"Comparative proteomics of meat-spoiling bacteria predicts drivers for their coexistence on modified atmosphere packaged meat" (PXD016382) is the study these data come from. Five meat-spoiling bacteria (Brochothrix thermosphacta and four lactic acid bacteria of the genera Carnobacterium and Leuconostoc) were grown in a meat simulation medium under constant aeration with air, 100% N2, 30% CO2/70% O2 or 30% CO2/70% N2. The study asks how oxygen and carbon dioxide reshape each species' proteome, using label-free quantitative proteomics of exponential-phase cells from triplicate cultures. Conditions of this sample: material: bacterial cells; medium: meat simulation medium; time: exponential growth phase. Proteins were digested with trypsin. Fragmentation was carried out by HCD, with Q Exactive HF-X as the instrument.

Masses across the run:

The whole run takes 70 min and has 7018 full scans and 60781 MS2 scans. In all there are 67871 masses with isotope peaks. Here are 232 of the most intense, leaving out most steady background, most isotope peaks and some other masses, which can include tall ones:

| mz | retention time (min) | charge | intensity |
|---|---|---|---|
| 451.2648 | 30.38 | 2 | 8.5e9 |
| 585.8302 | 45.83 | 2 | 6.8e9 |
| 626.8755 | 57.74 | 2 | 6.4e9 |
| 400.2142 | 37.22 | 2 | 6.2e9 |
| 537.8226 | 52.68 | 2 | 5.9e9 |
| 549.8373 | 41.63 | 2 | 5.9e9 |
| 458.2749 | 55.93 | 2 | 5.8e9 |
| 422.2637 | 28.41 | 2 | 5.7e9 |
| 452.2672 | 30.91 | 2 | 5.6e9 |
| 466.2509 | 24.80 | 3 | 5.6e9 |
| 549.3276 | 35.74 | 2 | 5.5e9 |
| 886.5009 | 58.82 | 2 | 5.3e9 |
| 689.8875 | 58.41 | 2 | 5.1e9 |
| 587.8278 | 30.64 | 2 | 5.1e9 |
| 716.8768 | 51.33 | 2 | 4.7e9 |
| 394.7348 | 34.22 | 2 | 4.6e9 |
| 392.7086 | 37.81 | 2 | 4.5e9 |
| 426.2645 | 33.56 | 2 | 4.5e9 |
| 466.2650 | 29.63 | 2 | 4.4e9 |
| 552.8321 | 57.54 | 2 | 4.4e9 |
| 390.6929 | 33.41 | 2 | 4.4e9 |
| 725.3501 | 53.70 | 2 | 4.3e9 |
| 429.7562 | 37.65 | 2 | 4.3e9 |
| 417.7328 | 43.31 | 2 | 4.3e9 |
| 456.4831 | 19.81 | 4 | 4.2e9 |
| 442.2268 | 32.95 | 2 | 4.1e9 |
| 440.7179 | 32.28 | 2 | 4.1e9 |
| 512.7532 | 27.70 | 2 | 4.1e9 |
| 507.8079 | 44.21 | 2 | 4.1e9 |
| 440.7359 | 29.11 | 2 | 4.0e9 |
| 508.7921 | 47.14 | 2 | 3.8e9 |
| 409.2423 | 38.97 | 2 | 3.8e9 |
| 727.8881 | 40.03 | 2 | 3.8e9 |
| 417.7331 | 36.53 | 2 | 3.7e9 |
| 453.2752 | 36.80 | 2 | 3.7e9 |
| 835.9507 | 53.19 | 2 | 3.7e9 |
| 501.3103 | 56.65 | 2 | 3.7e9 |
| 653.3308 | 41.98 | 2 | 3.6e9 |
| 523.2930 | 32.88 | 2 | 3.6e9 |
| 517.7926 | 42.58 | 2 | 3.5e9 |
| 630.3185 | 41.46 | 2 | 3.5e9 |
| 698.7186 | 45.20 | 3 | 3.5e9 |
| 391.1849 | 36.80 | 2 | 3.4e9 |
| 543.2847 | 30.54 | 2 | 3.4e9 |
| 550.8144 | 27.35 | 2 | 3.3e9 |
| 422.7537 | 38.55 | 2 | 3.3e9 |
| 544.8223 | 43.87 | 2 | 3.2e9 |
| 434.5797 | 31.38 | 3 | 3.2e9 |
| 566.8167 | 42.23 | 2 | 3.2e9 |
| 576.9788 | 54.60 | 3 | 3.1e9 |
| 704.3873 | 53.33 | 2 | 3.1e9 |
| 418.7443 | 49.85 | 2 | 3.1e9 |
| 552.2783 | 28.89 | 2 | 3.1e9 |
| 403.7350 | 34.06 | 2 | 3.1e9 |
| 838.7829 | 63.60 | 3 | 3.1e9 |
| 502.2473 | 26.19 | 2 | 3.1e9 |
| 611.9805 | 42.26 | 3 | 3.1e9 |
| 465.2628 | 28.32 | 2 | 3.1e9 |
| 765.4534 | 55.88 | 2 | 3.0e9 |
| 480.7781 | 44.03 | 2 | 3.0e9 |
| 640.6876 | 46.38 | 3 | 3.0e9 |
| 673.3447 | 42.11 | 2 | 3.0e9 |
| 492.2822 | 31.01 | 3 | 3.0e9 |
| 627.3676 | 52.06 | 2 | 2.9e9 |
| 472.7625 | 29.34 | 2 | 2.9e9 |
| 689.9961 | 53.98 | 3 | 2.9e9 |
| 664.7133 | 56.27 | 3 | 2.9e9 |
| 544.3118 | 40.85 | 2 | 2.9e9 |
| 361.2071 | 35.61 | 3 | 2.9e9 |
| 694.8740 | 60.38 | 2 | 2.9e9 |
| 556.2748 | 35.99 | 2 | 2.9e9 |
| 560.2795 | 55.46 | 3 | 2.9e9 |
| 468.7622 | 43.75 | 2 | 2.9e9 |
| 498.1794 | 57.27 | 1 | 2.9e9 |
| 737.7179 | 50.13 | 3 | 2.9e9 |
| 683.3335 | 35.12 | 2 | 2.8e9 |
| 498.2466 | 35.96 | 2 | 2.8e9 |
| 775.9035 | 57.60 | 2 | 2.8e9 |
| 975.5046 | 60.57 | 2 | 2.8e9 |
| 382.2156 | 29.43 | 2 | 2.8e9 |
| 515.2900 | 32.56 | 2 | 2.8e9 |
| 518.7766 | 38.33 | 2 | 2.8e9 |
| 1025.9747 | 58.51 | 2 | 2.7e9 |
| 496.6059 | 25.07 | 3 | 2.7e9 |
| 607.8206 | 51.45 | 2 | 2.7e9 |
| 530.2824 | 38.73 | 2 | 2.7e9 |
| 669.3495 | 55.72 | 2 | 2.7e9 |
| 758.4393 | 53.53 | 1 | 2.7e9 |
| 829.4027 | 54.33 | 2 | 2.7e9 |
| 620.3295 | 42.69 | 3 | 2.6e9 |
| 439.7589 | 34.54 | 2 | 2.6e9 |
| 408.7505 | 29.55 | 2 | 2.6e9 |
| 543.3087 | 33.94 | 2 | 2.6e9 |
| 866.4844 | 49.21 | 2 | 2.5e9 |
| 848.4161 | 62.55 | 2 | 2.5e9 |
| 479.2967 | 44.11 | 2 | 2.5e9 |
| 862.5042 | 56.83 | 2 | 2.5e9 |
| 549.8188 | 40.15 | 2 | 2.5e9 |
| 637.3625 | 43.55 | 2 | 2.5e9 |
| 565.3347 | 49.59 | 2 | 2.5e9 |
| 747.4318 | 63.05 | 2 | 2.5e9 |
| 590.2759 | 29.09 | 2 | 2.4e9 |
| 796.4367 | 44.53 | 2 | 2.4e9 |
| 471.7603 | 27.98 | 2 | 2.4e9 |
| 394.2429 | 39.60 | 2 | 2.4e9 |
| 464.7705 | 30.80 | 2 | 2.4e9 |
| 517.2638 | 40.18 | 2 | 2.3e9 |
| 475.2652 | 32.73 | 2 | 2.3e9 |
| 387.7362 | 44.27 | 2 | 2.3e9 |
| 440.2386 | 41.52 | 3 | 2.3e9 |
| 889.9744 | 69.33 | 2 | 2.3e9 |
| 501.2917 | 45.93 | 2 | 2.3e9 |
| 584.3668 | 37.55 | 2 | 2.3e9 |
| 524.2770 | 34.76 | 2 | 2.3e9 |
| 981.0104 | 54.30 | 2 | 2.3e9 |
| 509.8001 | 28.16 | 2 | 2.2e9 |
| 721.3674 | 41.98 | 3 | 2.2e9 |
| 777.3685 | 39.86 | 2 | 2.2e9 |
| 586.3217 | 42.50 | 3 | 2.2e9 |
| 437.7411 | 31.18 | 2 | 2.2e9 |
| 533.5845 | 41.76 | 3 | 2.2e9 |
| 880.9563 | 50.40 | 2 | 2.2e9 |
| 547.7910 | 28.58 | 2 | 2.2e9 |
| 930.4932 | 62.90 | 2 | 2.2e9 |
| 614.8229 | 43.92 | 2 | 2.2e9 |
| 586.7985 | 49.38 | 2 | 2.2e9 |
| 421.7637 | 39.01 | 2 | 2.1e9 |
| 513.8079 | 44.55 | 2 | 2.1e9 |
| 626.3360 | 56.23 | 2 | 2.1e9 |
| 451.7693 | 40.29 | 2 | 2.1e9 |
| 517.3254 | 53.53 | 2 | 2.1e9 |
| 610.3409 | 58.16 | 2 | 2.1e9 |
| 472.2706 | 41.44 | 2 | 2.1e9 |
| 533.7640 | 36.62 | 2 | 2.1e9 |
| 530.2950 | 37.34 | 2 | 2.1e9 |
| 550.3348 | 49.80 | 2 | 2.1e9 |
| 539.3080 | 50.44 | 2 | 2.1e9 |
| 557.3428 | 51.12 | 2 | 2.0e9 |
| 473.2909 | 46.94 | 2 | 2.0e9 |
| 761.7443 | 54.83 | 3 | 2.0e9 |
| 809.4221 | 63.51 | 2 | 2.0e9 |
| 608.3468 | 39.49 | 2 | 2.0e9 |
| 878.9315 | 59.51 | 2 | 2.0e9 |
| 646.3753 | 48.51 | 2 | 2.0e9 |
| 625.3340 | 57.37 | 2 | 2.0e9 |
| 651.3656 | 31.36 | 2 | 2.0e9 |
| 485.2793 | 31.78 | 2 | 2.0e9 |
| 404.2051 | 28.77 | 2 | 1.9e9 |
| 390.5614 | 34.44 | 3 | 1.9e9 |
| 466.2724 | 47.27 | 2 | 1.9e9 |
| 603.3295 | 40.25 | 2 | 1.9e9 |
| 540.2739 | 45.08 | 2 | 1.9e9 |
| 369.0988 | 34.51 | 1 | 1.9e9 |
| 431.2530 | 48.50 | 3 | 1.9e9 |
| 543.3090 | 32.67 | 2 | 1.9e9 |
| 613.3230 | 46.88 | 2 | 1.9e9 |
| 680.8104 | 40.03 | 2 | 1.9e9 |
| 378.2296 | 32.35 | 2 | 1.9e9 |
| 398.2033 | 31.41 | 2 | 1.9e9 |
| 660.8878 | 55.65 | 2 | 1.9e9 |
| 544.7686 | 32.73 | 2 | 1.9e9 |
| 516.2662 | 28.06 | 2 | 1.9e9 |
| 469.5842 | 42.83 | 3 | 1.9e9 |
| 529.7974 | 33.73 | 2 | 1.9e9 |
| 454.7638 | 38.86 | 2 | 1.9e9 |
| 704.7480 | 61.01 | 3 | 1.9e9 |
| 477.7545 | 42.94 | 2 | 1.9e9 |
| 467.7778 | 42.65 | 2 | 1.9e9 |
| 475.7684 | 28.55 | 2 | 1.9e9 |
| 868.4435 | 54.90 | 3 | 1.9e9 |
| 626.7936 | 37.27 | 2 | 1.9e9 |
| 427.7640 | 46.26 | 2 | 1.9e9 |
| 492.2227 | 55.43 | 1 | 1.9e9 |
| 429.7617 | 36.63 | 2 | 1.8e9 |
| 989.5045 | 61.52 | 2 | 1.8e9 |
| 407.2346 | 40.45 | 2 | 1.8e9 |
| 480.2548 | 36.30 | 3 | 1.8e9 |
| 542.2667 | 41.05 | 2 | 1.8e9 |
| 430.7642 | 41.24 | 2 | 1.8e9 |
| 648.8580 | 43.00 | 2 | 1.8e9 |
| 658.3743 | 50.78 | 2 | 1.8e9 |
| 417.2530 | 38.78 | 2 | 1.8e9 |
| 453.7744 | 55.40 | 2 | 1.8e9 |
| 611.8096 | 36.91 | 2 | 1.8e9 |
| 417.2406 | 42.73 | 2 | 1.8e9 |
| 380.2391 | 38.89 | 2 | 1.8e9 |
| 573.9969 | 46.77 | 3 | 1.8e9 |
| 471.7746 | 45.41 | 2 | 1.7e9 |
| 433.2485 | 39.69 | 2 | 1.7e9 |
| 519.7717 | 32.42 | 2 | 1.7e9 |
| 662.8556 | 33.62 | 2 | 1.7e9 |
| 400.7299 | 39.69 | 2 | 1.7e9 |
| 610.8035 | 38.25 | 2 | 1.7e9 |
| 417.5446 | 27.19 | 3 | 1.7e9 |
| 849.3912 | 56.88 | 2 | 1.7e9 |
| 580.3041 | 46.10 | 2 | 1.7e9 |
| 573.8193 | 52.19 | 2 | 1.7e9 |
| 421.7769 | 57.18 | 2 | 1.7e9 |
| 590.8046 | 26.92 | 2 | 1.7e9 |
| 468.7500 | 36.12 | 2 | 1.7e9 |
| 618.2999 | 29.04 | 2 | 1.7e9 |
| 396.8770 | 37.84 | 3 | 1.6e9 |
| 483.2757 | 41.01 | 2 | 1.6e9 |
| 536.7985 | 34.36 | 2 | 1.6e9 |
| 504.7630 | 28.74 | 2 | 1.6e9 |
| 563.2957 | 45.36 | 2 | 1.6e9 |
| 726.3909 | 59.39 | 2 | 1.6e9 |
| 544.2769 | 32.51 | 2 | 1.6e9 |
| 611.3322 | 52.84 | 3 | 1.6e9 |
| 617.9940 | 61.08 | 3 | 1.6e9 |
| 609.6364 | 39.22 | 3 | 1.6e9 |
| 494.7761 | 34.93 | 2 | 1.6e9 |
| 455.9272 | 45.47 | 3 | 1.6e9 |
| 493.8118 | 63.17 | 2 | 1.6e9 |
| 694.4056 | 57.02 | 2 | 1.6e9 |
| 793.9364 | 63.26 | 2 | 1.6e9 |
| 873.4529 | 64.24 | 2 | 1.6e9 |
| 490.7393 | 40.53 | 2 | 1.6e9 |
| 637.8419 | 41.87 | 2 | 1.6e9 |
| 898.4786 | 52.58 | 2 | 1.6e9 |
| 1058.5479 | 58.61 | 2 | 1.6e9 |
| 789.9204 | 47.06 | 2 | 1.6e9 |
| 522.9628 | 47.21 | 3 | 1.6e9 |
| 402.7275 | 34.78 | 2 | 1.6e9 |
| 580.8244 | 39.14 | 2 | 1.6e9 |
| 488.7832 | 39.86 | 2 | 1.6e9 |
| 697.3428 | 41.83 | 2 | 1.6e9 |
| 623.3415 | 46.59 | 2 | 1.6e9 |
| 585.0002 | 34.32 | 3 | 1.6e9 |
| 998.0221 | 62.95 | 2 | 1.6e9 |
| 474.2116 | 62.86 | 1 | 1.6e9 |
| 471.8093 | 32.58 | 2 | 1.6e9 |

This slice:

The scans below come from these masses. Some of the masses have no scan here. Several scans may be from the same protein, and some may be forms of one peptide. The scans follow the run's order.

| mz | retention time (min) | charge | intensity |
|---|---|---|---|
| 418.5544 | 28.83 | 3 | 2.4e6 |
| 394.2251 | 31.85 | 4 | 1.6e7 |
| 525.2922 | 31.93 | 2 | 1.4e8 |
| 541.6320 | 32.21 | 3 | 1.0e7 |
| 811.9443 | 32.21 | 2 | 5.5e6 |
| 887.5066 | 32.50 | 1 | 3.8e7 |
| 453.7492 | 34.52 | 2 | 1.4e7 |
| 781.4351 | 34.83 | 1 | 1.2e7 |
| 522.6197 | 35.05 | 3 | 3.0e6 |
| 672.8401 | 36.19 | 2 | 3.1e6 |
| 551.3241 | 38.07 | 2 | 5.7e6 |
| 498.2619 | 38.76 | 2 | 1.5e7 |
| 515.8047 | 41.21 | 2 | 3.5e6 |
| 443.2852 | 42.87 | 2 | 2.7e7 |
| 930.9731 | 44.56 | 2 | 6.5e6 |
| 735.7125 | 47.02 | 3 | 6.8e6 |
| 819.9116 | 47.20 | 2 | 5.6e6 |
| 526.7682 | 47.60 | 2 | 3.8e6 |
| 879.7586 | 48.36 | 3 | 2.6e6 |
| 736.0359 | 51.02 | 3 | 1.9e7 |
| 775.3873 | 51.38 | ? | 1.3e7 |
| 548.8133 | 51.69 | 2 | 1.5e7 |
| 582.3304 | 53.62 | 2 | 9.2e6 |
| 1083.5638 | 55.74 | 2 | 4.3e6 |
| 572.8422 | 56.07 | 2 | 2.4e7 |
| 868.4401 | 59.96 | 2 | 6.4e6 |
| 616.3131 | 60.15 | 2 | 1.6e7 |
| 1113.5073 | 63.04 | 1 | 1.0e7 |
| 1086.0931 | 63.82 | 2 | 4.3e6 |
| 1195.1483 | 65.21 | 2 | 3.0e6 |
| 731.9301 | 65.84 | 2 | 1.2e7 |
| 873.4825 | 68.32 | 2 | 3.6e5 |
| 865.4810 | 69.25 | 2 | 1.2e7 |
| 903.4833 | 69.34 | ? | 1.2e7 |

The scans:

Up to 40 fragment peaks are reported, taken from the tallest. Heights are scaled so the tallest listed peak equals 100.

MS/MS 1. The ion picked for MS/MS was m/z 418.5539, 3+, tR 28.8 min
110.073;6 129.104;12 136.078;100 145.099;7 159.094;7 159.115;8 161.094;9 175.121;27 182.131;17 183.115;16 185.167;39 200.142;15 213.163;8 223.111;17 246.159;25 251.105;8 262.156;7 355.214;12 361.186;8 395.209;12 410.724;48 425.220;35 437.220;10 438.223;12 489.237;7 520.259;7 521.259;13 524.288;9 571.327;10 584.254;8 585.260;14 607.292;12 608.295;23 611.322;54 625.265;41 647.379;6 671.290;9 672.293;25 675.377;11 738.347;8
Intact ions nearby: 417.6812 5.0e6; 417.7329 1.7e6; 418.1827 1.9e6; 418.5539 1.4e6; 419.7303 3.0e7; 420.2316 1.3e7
Rank 1: VIM(ox)HDAPIDAR (prob. 99%)
Fragment annotation: y1 = 175.121 | y2 = 246.159 | y3 = 361.186 | y5 = 571.327 | b2 = 213.163 | a2 = 185.167 | imm(H) = 110.073

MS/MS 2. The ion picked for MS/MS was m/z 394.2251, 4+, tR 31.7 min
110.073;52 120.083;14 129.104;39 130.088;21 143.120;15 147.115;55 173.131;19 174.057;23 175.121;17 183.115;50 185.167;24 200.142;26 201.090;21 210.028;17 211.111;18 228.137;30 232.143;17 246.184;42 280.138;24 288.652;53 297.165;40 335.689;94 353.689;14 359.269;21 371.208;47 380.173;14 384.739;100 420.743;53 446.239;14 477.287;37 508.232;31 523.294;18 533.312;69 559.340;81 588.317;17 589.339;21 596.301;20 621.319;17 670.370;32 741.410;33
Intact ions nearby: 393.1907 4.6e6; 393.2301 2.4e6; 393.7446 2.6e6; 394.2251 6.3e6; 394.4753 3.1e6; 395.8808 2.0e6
Rank 1: AGHNQLIVAHGSTLR (prob. 99%)
Fragment annotation: y1 = 175.121 | y5 = 533.312 | y6 = 670.370 | y6++ = 335.689 | y7 = 741.410 | y7++ = 371.208 | y8++ = 420.743 | y9++ = 477.287 | b4 = 380.173 | b5 = 508.232 | b6 = 621.319 | imm(H) = 110.073

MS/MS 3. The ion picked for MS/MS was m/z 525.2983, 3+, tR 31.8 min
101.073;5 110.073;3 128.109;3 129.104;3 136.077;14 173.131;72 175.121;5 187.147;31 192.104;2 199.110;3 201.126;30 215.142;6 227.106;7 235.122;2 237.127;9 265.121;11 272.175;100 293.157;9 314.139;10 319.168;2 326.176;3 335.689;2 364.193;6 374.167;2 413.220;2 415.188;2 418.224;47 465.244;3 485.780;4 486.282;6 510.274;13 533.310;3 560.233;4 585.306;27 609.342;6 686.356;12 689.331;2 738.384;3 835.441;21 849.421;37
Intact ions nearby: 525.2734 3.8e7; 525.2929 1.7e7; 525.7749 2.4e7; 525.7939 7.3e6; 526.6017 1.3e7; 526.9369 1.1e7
The same neutral mass as scan 2, at another charge and at about the same time. The peaks in common include that scan's y1, y5 and y6++.
Rank 1: AGHNQLIVAHGSTLR (prob. 60%); or none of these (prob. 40%)
Fragment annotation: y1 = 175.121 | y5 = 533.310 | y6++ = 335.689 | a2 = 101.073 | imm(H) = 110.073

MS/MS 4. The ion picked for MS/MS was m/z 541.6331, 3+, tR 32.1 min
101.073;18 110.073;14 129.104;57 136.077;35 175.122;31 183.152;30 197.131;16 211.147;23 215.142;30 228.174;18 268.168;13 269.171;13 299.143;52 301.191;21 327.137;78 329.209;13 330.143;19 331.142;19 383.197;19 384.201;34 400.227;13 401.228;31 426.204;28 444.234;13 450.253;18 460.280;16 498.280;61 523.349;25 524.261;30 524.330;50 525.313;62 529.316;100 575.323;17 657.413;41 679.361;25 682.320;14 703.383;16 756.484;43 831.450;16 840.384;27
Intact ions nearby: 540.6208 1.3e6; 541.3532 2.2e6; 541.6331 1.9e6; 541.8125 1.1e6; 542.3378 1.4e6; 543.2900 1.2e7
Rank 1: HALQTQLQQSVNQK (prob. 90%)
Fragment annotation: y5 = 575.323 | y6 = 703.383 | b4 = 450.253 | b6 = 679.361 | imm(H) = 110.073

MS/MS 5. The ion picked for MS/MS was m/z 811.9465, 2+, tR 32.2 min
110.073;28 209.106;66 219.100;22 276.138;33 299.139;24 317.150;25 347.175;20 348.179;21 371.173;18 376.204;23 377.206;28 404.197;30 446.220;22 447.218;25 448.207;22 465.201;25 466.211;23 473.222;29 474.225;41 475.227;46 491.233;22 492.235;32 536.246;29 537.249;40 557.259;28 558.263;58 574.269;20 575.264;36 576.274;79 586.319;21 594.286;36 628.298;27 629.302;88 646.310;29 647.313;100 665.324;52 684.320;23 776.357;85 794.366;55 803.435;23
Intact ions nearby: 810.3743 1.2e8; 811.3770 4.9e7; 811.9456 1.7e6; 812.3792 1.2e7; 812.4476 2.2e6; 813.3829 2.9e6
Rank 1: HALQTQLQQSVNQK (prob. 60%); or none of these (prob. 40%)
Fragment annotation: b2 = 209.106 | p-NH3++ = 803.435 | imm(H) = 110.073

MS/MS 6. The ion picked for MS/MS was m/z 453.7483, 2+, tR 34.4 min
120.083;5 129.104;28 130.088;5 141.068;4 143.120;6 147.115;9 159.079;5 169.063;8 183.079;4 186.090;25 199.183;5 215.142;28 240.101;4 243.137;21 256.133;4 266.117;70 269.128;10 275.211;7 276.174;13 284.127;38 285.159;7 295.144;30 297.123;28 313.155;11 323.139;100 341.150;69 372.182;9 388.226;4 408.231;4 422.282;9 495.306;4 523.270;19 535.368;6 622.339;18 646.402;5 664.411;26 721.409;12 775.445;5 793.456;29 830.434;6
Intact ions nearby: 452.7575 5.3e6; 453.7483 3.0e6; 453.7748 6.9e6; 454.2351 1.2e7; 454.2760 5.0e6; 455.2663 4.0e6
Rank 1: GQVVGFSGR (prob. 90%)
Fragment annotation: y5 = 523.270 | y6 = 622.339 | y7 = 721.409 | b2 = 186.090 | b3 = 285.159 | b2-NH3 = 169.063 | imm(F) = 120.083

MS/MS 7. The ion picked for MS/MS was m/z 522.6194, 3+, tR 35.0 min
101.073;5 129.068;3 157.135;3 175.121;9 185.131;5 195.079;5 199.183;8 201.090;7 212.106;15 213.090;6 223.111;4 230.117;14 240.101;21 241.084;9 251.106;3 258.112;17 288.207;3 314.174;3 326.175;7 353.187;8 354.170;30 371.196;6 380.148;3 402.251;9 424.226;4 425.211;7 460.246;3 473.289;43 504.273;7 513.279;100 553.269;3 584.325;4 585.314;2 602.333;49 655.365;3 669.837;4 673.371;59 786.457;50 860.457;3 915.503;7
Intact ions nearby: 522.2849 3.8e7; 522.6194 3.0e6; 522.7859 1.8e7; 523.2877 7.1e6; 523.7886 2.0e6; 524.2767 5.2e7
Rank 1: unknown

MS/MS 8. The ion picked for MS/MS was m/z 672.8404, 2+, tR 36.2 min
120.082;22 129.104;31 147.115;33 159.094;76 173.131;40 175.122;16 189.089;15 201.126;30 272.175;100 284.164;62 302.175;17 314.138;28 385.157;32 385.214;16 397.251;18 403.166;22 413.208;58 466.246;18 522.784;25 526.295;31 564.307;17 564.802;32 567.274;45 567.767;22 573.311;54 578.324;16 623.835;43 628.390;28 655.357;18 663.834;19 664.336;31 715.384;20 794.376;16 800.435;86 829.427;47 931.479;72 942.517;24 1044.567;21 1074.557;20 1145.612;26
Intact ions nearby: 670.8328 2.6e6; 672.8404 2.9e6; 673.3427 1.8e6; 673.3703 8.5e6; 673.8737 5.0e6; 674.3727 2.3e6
Rank 1: DTWLNHTTGTAK (prob. 99%)
Fragment annotation: y1 = 147.115 | y6 = 578.324 | y7 = 715.384 | y8 = 829.427 | y9 = 942.517 | y10++ = 564.802 | b3 = 403.166 | y1-H2O = 129.104 | y2-NH3 = 201.126 | y3-NH3 = 302.175 | b3-H2O = 385.157 | a2 = 189.089 | p-H2O++ = 663.834 | int. LNHT = 466.246 | imm(W) = 159.094
Apparently also in the isolation window: VTTLMGDKVEPR (2+, m/z 673.37): y1 = 175.122 | y2 = 272.175 | y5 = 628.390 | y7 = 800.435 | y8 = 931.479 | y9 = 1044.567 | y10 = 1145.612

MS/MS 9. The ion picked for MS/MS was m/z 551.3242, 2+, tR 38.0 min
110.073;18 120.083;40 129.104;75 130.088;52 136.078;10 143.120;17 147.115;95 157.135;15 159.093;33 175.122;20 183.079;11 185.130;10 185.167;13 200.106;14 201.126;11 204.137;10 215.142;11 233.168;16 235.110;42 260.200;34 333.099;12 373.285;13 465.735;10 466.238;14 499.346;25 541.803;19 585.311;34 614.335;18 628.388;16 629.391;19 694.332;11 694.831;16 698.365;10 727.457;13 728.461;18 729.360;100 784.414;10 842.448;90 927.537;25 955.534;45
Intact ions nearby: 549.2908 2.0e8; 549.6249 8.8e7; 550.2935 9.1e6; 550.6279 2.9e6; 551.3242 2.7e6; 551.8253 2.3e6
Rank 1: RQLTDDIIK (prob. 98%)
Fragment annotation: y1 = 147.115 | y2 = 260.200 | y3 = 373.285 | b5 = 614.335 | b6 = 729.360 | b7 = 842.448 | b8 = 955.534 | y1-H2O = 129.104 | y1-NH3 = 130.088 | a8 = 927.537 | int. LT = 215.142

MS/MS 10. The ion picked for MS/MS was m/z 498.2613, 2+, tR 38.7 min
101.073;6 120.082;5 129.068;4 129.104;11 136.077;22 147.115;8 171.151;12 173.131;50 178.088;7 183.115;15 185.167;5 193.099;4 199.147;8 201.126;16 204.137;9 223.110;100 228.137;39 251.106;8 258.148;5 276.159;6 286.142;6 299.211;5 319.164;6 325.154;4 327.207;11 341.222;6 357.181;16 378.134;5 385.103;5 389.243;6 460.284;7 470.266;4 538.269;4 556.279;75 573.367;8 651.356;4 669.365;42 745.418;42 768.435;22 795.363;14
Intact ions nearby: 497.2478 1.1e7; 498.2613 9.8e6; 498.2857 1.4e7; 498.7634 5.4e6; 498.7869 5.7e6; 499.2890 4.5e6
Rank 1: SYGDIAIEK (prob. 99%)
Fragment annotation: y1 = 147.115 | y2 = 276.159 | y3 = 389.243 | y4 = 460.284 | y5 = 573.367 | y7 = 745.418 | b2 = 251.106 | y1-H2O = 129.104 | y2-H2O = 258.148 | a2 = 223.110 | int. GDI = 286.142 | int. GDIA = 357.181 | imm(Y) = 136.077

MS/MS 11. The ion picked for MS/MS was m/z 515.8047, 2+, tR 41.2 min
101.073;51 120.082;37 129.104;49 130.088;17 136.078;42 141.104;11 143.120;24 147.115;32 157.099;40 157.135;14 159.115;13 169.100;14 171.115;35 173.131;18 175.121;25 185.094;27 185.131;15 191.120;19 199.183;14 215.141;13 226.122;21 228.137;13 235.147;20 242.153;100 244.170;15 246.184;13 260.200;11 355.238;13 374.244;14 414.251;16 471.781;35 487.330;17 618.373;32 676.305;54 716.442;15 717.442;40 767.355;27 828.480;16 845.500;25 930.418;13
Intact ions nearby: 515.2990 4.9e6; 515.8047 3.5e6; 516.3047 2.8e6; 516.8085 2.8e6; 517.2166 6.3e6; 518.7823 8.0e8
Rank 1: SPQVMIQVK isolated at M+1 (prob. 90%)
Fragment annotation: y1 = 147.115 | y2 = 246.184 | y3 = 374.244 | y4 = 487.330 | y4++ = 244.170 | y5 = 618.373 | y6 = 717.442 | y7 = 845.500 | y8++ = 471.781 | b2 = 185.094 | y1-H2O = 129.104 | y1-NH3 = 130.088 | y7-NH3 = 828.480 | a2 = 157.099 | imm(Q) = 101.073

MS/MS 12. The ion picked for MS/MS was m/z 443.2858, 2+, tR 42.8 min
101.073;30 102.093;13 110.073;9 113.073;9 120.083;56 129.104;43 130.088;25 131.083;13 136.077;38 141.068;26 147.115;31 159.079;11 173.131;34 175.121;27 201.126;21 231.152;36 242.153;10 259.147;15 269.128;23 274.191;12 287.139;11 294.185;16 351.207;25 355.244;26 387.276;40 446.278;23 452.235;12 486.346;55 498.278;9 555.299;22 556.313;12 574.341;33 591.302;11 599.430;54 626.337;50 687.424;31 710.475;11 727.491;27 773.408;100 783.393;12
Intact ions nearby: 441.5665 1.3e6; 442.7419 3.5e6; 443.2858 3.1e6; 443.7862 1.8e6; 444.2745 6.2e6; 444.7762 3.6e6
Rank 1: GTQLVLVR (prob. 99%)
Fragment annotation: y1 = 175.121 | y2 = 274.191 | y3 = 387.276 | y4 = 486.346 | y5 = 599.430 | y6 = 727.491 | b2 = 159.079 | b3 = 287.139 | b2-H2O = 141.068 | b3-H2O = 269.128 | a2 = 131.083 | imm(Q) = 101.073

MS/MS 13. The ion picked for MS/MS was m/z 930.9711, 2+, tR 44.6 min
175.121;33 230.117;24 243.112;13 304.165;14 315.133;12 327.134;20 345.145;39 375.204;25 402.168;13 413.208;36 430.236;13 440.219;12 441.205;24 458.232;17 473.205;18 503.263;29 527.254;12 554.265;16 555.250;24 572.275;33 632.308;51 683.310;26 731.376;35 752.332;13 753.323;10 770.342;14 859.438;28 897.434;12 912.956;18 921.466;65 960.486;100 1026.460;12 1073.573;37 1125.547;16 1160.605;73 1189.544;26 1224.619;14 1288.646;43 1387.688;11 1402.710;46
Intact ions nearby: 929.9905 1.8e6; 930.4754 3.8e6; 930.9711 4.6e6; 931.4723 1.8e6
Rank 1: QTDINQSITQVEQAER isolated at M+1 (prob. 99%)
Fragment annotation: y1 = 175.121 | y2 = 304.165 | y3 = 375.204 | y4 = 503.263 | y5 = 632.308 | y6 = 731.376 | y7 = 859.438 | y8 = 960.486 | y9 = 1073.573 | y10 = 1160.605 | y12 = 1402.710 | b2 = 230.117 | b3 = 345.145 | b4 = 458.232 | b5 = 572.275 | b3-H2O = 327.134 | b4-H2O = 440.219 | b4-NH3 = 441.205 | b5-H2O = 554.265 | b5-NH3 = 555.250 | b6-NH3 = 683.310 | b7-NH3 = 770.342 | a4 = 430.236 | p-H2O++ = 921.466 | int. NQ = 243.112

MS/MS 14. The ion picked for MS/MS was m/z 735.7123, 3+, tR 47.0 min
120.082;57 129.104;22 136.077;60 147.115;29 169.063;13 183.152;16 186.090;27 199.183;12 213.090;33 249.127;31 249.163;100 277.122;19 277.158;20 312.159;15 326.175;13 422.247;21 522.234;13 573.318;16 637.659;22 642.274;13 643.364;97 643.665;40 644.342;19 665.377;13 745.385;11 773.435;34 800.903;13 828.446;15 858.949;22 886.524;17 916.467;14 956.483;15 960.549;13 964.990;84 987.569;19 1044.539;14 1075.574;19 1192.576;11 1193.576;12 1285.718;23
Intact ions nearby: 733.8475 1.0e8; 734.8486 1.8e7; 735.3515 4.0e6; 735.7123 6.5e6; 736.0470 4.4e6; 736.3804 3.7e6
Rank 1: YIPDVQSDYHTISLAQQAR (prob. 99%)
Fragment annotation: y5 = 573.318 | y7 = 773.435 | y8 = 886.524 | y9 = 987.569 | y13++ = 745.385 | y15++ = 858.949 | y16++ = 916.467 | y17++ = 964.990 | y17+++ = 643.665 | b2 = 277.158 | y14-NH3++ = 800.903 | y17-NH3++ = 956.483 | a2 = 249.163 | int. PD = 213.090 | int. PDV = 312.159 | int. IPD = 326.175 | imm(Y) = 136.077

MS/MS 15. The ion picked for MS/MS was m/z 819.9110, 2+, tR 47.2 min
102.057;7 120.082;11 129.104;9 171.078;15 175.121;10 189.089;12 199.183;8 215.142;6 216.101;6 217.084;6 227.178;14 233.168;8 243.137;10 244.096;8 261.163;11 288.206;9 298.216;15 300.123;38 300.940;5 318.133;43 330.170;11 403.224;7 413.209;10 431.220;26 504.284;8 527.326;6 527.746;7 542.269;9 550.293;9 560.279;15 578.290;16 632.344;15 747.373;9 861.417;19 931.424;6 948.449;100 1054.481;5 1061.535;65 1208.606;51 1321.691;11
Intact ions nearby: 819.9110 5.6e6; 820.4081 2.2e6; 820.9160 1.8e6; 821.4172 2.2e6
Rank 1: TSELFISNDQSELR (prob. 99%)
Fragment annotation: y1 = 175.121 | y2 = 288.206 | y4 = 504.284 | y5 = 632.344 | y6 = 747.373 | y7 = 861.417 | y8 = 948.449 | y9 = 1061.535 | y10 = 1208.606 | y11 = 1321.691 | b2 = 189.089 | b3 = 318.133 | b4 = 431.220 | b5 = 578.290 | y8-NH3 = 931.424 | b2-H2O = 171.078 | b3-H2O = 300.123 | b4-H2O = 413.209 | b5-H2O = 560.279 | a4 = 403.224 | a5 = 550.293 | int. EL-CO = 215.142 | int. QS = 216.101 | int. SE = 217.084 | int. LF-CO = 233.168 | int. EL = 243.137 | int. DQ = 244.096 | int. LF = 261.163 | int. SEL = 330.170 | imm(E) = 102.057 | imm(F) = 120.082

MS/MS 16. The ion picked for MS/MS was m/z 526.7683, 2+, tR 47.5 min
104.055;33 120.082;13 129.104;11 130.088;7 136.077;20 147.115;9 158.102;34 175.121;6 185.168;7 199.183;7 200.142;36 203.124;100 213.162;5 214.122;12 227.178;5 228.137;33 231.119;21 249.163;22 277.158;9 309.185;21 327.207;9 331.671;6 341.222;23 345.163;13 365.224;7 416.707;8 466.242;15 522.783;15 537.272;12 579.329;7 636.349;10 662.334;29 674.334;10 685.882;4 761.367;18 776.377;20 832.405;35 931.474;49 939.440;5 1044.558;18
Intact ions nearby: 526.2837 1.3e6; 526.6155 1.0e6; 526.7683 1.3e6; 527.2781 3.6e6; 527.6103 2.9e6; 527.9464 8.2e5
Rank 1: LYNPFQDR (prob. 99%)
Fragment annotation: y1 = 175.121 | y5 = 662.334 | y5++ = 331.671 | y6 = 776.377 | y7 = 939.440 | b2 = 277.158 | a2 = 249.163 | imm(F) = 120.082 | imm(Y) = 136.077

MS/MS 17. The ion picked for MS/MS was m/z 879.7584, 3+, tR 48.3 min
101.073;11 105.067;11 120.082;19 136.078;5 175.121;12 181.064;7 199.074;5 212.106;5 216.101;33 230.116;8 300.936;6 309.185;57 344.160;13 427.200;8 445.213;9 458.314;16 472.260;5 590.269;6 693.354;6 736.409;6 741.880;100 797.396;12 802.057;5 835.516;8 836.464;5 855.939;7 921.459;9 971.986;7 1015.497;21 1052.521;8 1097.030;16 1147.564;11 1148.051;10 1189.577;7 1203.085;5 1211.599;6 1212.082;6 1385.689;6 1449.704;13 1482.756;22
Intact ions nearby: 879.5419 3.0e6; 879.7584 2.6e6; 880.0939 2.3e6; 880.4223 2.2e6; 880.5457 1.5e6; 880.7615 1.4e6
Rank 1: SQQTYSTMVEPPVHSNDYDIGLR (prob. 99%)
Fragment annotation: y1 = 175.121 | y4 = 458.314 | y6 = 736.409 | y9 = 1052.521 | y10 = 1189.577 | y12 = 1385.689 | y12++ = 693.354 | y13 = 1482.756 | y13++ = 741.880 | y15++ = 855.939 | y16++ = 921.459 | y17++ = 971.986 | y18++ = 1015.497 | y19++ = 1097.030 | y20++ = 1147.564 | y21++ = 1211.599 | b2 = 216.101 | b3 = 344.160 | b4 = 445.213 | y14-H2O++ = 797.396 | y21-NH3++ = 1203.085 | b2-NH3 = 199.074 | b4-H2O = 427.200 | b5-H2O = 590.269 | int. QT-H2O = 212.106 | int. QT = 230.116 | imm(Q) = 101.073 | imm(Y) = 136.078

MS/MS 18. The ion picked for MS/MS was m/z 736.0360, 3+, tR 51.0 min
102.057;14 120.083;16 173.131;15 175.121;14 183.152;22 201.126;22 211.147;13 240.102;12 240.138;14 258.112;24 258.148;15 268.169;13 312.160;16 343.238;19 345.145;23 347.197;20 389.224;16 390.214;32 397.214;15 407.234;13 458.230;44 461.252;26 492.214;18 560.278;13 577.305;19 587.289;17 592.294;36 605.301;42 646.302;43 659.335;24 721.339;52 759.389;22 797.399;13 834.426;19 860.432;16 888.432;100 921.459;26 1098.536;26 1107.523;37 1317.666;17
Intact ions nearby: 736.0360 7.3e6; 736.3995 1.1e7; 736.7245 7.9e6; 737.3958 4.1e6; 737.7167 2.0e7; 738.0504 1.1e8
Rank 1: RYPNDIEPLGESLEMASQR isolated at M+1 (prob. 99%)
Fragment annotation: y1 = 175.121 | y3 = 390.214 | y4 = 461.252 | y5 = 592.294 | y6 = 721.339 | y7 = 834.426 | y8 = 921.459 | y10 = 1107.523 | y12 = 1317.666 | y12++ = 659.335 | b5 = 646.302 | b6 = 759.389 | b7 = 888.432 | a7 = 860.432 | int. SL-CO = 173.131 | int. PL-CO = 183.152 | int. SL = 201.126 | int. PL = 211.147 | int. PLG = 268.169 | int. EPLG = 397.214 | imm(E) = 102.057

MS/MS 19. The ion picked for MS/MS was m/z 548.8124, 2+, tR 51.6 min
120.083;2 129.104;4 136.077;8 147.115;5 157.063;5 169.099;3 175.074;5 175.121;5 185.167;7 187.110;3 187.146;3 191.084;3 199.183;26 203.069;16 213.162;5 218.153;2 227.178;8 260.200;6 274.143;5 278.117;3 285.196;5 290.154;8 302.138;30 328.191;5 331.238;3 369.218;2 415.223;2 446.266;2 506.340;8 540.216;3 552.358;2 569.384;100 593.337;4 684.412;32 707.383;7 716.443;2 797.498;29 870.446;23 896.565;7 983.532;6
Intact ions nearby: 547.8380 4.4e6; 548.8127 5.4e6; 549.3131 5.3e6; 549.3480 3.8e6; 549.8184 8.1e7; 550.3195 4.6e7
Rank 1: ILYNFDLAK (prob. 99%)
Fragment annotation: y1 = 147.115 | y2 = 218.153 | y3 = 331.238 | y4 = 446.266 | y5 = 593.337 | y6 = 707.383 | y7 = 870.446 | y8 = 983.532 | b2 = 227.178 | y1-H2O = 129.104 | a2 = 199.183 | int. YNFD = 540.216 | imm(F) = 120.083 | imm(Y) = 136.077

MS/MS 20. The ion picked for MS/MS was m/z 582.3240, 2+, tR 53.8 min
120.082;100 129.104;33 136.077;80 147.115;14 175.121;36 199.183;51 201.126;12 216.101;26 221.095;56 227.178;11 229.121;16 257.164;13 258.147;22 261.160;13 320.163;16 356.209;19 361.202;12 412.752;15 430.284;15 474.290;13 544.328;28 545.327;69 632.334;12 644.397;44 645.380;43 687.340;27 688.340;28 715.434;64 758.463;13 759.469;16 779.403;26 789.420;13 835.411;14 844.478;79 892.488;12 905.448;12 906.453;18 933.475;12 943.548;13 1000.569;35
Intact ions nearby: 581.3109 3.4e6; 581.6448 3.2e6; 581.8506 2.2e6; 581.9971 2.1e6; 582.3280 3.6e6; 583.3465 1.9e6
Rank 1: YGVEAVALWR (prob. 99%)
Fragment annotation: y1 = 175.121 | y2 = 361.202 | y3 = 474.290 | y4 = 545.327 | y5 = 644.397 | y6 = 715.434 | y7 = 844.478 | y8 = 943.548 | y9 = 1000.569 | b2 = 221.095 | b3 = 320.163 | int. VE-CO = 201.126 | int. VE = 229.121 | imm(Y) = 136.077

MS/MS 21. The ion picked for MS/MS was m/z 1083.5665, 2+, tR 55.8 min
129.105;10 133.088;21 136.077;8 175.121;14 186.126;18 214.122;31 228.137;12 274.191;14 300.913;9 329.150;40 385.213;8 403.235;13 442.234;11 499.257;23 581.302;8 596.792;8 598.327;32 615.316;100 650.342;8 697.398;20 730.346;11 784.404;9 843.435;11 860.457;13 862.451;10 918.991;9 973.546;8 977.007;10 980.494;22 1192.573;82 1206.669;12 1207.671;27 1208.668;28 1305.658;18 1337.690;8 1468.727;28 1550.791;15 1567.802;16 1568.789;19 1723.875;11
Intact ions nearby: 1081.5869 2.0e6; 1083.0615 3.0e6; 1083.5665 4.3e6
Rank 1: NVDIGVVYLPDHLDPDEVR isolated at M+1 (prob. 99%)
Fragment annotation: y1 = 175.121 | y2 = 274.191 | y3 = 403.235 | y5 = 615.316 | y6 = 730.346 | y7 = 843.435 | y8 = 980.494 | y10 = 1192.573 | y10++ = 596.792 | y11 = 1305.658 | y12 = 1468.727 | y13 = 1567.802 | y13++ = 784.404 | y15 = 1723.875 | y15++ = 862.451 | y16++ = 918.991 | b2 = 214.122 | b3 = 329.150 | b4 = 442.234 | b5 = 499.257 | b6 = 598.327 | b7 = 697.398 | b8 = 860.457 | b9 = 973.546 | b14 = 1550.791 | b6-NH3 = 581.302 | a2 = 186.126 | int. VDIG = 385.213 | imm(Y) = 136.077

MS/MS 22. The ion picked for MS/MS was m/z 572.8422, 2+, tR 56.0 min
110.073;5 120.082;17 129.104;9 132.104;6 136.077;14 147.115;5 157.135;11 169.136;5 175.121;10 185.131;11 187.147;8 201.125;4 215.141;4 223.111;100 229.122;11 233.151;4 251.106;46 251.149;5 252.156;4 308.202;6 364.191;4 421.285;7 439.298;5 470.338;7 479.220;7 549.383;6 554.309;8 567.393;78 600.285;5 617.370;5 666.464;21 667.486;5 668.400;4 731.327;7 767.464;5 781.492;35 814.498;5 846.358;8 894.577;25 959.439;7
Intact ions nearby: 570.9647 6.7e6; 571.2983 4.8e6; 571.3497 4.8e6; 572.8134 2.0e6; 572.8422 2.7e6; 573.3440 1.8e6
Rank 1: SYIDVPPLLK (prob. 99%)
Fragment annotation: y1 = 147.115 | y4 = 470.338 | y5 = 567.393 | y6 = 666.464 | y7 = 781.492 | y8 = 894.577 | b2 = 251.106 | b3 = 364.191 | b4 = 479.220 | y1-H2O = 129.104 | a2 = 223.111 | int. ID-CO = 201.125 | int. ID = 229.122 | int. PPL = 308.202 | int. PPLL = 421.285 | imm(Y) = 136.077
Apparently also in the isolation window: LALDMFYDR (2+, m/z 572.29): y1 = 175.121 | b2 = 185.131 | y4 = 600.285 | y5 = 731.327 | y6 = 846.358 | y7 = 959.439

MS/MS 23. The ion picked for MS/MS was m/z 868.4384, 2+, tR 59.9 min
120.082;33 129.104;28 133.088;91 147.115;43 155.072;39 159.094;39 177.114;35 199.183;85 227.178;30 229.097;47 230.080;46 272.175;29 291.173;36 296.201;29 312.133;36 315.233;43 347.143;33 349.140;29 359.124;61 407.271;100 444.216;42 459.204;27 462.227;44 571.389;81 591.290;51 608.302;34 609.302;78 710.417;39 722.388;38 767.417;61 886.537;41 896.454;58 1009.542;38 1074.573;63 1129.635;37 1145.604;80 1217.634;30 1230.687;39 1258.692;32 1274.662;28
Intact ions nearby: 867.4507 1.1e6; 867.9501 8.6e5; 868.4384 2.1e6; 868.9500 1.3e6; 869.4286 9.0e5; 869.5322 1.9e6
Rank 1: DNEFTGWTDVPLTLK (prob. 99%)
Fragment annotation: y1 = 147.115 | y5 = 571.389 | y8 = 886.537 | y10 = 1129.635 | y11 = 1230.687 | b2 = 230.080 | b3 = 359.124 | y1-H2O = 129.104 | imm(F) = 120.082 | imm(W) = 159.094

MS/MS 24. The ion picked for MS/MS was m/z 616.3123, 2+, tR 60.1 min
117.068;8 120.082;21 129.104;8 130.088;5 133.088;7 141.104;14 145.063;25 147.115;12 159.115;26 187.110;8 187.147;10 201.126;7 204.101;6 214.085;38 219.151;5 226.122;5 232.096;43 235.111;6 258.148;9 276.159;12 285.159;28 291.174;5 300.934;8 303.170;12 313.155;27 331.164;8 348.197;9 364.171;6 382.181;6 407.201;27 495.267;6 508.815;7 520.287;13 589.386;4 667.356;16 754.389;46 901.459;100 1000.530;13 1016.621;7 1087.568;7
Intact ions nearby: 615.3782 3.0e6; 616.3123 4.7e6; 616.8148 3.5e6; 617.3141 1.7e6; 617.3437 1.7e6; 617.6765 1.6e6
Rank 1: SGSVFSFLMEK (prob. 99%)
Fragment annotation: y1 = 147.115 | y2 = 276.159 | y3 = 407.201 | y4 = 520.287 | y5 = 667.356 | y6 = 754.389 | y7 = 901.459 | y8 = 1000.530 | y9 = 1087.568 | b2 = 145.063 | b3 = 232.096 | b4 = 331.164 | y1-H2O = 129.104 | y1-NH3 = 130.088 | y2-H2O = 258.148 | b3-H2O = 214.085 | b4-H2O = 313.155 | a2 = 117.068 | a3 = 204.101 | a4 = 303.170 | int. SV-CO = 159.115 | int. SV = 187.110 | int. FS = 235.111 | int. SFL = 348.197 | int. FSF-H2O = 364.171 | int. FSF = 382.181 | int. FSFL = 495.267 | imm(F) = 120.082

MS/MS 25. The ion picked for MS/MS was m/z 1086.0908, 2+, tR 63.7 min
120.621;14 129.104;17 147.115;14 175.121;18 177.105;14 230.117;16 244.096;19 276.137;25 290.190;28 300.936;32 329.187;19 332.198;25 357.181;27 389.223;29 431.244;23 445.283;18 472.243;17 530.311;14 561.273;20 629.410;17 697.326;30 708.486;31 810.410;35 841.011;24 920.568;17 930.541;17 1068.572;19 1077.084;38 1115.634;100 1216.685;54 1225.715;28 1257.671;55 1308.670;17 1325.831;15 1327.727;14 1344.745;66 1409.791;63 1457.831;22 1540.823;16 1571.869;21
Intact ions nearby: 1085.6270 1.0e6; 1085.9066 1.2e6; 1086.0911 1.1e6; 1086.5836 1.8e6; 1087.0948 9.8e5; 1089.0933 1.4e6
Rank 1: QTLEQNIQTPVEFLVNAAR (prob. 99%)
Fragment annotation: y1 = 175.121 | y4 = 431.244 | y5 = 530.311 | y10 = 1115.634 | y11 = 1216.685 | y12 = 1344.745 | y13 = 1457.831 | y14 = 1571.869 | b2 = 230.117 | b4 = 472.243 | y12-NH3 = 1327.727 | b6-NH3 = 697.326 | b7-NH3 = 810.410 | p-H2O++ = 1077.084

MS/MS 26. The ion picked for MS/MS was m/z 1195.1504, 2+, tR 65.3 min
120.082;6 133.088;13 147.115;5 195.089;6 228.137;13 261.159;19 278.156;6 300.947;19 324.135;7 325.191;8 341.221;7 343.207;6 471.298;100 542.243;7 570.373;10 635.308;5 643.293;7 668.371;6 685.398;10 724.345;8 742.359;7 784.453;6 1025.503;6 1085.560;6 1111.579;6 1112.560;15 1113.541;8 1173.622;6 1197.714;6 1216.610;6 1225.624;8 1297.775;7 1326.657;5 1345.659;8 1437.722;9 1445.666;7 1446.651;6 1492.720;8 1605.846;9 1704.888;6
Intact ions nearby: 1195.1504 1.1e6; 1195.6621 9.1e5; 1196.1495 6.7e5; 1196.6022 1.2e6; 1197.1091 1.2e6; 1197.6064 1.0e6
Rank 1: AITTANIVLFEMNQSWVPINK (prob. 90%)
Fragment annotation: y1 = 147.115 | y2 = 261.159 | y4 = 471.298 | y9 = 1085.560 | y10 = 1216.610 | y11 = 1345.659 | y12 = 1492.720 | y14 = 1704.888 | b7 = 685.398 | b8 = 784.453 | b7-NH3 = 668.371 | int. NI = 228.137 | imm(F) = 120.082

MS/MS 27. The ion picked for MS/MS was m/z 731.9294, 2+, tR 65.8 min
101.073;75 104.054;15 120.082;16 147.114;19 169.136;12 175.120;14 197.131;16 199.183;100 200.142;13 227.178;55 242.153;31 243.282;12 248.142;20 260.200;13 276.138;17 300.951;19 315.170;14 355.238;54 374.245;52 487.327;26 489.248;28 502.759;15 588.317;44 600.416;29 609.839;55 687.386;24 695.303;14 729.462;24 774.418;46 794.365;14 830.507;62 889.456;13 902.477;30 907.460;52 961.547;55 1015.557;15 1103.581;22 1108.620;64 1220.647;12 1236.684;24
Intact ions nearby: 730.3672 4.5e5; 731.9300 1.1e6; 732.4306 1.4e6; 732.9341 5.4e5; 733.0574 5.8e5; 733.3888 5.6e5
Rank 1: LLQFMTELINIK (prob. 99%)
Fragment annotation: y1 = 147.114 | y2 = 260.200 | y3 = 374.245 | y4 = 487.327 | y5 = 600.416 | y6 = 729.462 | y7 = 830.507 | y8 = 961.547 | y9 = 1108.620 | y10 = 1236.684 | b2 = 227.178 | b3 = 355.238 | y10-H2O++ = 609.839 | a2 = 199.183 | int. LQ = 242.153 | int. QF-CO = 248.142 | int. QF = 276.138 | imm(Q) = 101.073 | imm(M) = 104.054 | imm(F) = 120.082

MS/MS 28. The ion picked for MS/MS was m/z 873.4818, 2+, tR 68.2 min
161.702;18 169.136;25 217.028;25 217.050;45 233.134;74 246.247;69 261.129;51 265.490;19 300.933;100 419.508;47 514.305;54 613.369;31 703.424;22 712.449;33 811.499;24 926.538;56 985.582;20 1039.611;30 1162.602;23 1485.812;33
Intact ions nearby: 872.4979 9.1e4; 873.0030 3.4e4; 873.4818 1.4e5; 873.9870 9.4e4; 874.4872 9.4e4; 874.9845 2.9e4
Rank 1: M(ox)LPYWLDVVVPELR (prob. 99%)
Fragment annotation: y4 = 514.305 | y5 = 613.369 | y6 = 712.449 | y7 = 811.499 | y8 = 926.538 | y9 = 1039.611 | y12 = 1485.812 | b2 = 261.129 | a2 = 233.134

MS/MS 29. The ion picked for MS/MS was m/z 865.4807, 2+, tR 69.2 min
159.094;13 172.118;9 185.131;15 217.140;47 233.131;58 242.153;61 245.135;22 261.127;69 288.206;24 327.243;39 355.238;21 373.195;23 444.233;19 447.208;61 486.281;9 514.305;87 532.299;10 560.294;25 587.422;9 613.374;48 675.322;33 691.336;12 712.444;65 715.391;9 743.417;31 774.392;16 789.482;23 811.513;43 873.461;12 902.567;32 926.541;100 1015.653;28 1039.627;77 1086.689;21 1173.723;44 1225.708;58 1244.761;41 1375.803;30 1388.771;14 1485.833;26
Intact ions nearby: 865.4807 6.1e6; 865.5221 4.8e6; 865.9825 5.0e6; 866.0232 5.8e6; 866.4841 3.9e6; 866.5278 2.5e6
Compared with scan 28, this peptide measures about 16.00 Da lighter. Shared peaks include scan 28's y4, y5, y6, y7, y8, y9 and y12. Moved by the same mass: that scan's b2 to 245.135.
Rank 1: MLPYWLDVVVPELR (prob. 99%)
Fragment annotation: y2 = 288.206 | y4 = 514.305 | y5 = 613.374 | y6 = 712.444 | y7 = 811.513 | y8 = 926.541 | y9 = 1039.627 | y10 = 1225.708 | y11 = 1388.771 | y12 = 1485.833 | y12++ = 743.417 | b2 = 245.135 | b5 = 691.336 | a2 = 217.140 | int. PY-CO = 233.131 | int. PY = 261.127 | int. PYW = 447.208 | int. LPYW = 560.294 | int. PYWLD = 675.322 | int. PYWLDV = 774.392 | imm(W) = 159.094
Apparently also in the isolation window: IAGLMASAIISDTLLLK (2+, m/z 865.52): b2 = 185.131 | b3 = 242.153 | b4 = 355.238 | b5 = 486.281 | y5 = 587.422 | b8 = 715.391 | y7 = 789.482 | y8 = 902.567 | y9 = 1015.653 | y10 = 1086.689 | y11 = 1173.723 | y12 = 1244.761 | y13 = 1375.803

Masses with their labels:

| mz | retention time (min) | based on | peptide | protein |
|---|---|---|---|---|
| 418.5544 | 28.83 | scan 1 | VIM(ox)HDAPIDAR | dnaG |
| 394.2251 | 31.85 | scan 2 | AGHNQLIVAHGSTLR | gpmA |
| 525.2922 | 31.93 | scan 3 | AGHNQLIVAHGSTLR (uncertain) | gpmA, if the peptide is right |
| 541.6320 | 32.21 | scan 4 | HALQTQLQQSVNQK | dnaG |
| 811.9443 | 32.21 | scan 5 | HALQTQLQQSVNQK (uncertain) | dnaG, if the peptide is right |
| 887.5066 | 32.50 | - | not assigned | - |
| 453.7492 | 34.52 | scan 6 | GQVVGFSGR | dnaG |
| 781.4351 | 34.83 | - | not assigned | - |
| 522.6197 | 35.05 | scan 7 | not assigned | - |
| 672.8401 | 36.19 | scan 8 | DTWLNHTTGTAK | Energy-coupling factor transporter transmembrane protein EcfT (A0AB35G1Q8) |
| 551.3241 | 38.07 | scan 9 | RQLTDDIIK | dnaG |
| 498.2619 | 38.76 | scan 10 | SYGDIAIEK | dnaG |
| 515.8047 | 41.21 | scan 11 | SPQVMIQVK isolated at M+1 | dnaG |
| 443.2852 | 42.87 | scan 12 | GTQLVLVR | gpmA |
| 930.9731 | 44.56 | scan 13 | QTDINQSITQVEQAER isolated at M+1 | dnaG |
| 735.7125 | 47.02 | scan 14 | YIPDVQSDYHTISLAQQAR | Energy-coupling factor transporter transmembrane protein EcfT (A0AB35G1Q8) |
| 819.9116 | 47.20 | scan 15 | TSELFISNDQSELR | dnaG |
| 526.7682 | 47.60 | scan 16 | LYNPFQDR | Energy-coupling factor transporter transmembrane protein EcfT (A0AB35G1Q8) |
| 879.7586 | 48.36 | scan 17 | SQQTYSTMVEPPVHSNDYDIGLR | dnaG |
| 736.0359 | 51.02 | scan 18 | RYPNDIEPLGESLEMASQR isolated at M+1 | gpmA |
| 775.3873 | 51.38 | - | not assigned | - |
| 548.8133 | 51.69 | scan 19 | ILYNFDLAK | dnaG |
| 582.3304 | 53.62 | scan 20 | YGVEAVALWR | gpmA |
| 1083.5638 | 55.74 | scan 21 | NVDIGVVYLPDHLDPDEVR isolated at M+1 | dnaG |
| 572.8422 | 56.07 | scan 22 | SYIDVPPLLK | gpmA |
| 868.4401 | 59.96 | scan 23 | DNEFTGWTDVPLTLK | gpmA |
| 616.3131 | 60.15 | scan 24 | SGSVFSFLMEK | dnaG |
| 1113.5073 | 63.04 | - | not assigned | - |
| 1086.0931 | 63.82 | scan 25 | QTLEQNIQTPVEFLVNAAR | dnaG |
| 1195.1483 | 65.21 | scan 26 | AITTANIVLFEMNQSWVPINK | gpmA |
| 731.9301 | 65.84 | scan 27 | LLQFMTELINIK | dnaG |
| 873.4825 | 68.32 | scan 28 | M(ox)LPYWLDVVVPELR | gpmA |
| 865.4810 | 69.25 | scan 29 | MLPYWLDVVVPELR | gpmA |
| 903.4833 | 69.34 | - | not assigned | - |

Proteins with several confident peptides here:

- Scans 1, 4, 6, 9, 10, 11, 13, 15, 17, 19, 21, 24, 25 and 27: 14 peptides of DNA primase (dnaG, A0AB35FZS7). These scans cover residues 67-77, 148-156, 185-198, 214-222, 246-254, 333-351, 361-379, 425-438, 442-480, 489-497, 551-559, 568-578 and 598-609 of its 615 residues. Scan 5 may belong here too.
- Scans 2, 12, 18, 20, 22, 23, 26, 28 and 29: 8 peptides of 2,3-bisphosphoglycerate-dependent phosphoglycerate mutase (gpmA, A0AB35G0E4). These scans cover residues 2-9, 18-32, 62-82, 106-115, 117-126 and 133-180 of its 224 residues. Scan 3 may belong here too.
- Scans 8, 14 and 16: 3 peptides of Energy-coupling factor transporter transmembrane protein EcfT (KII88_08370, A0AB35G1Q8). These scans cover residues 11-22, 164-182 and 269-276 of its 276 residues.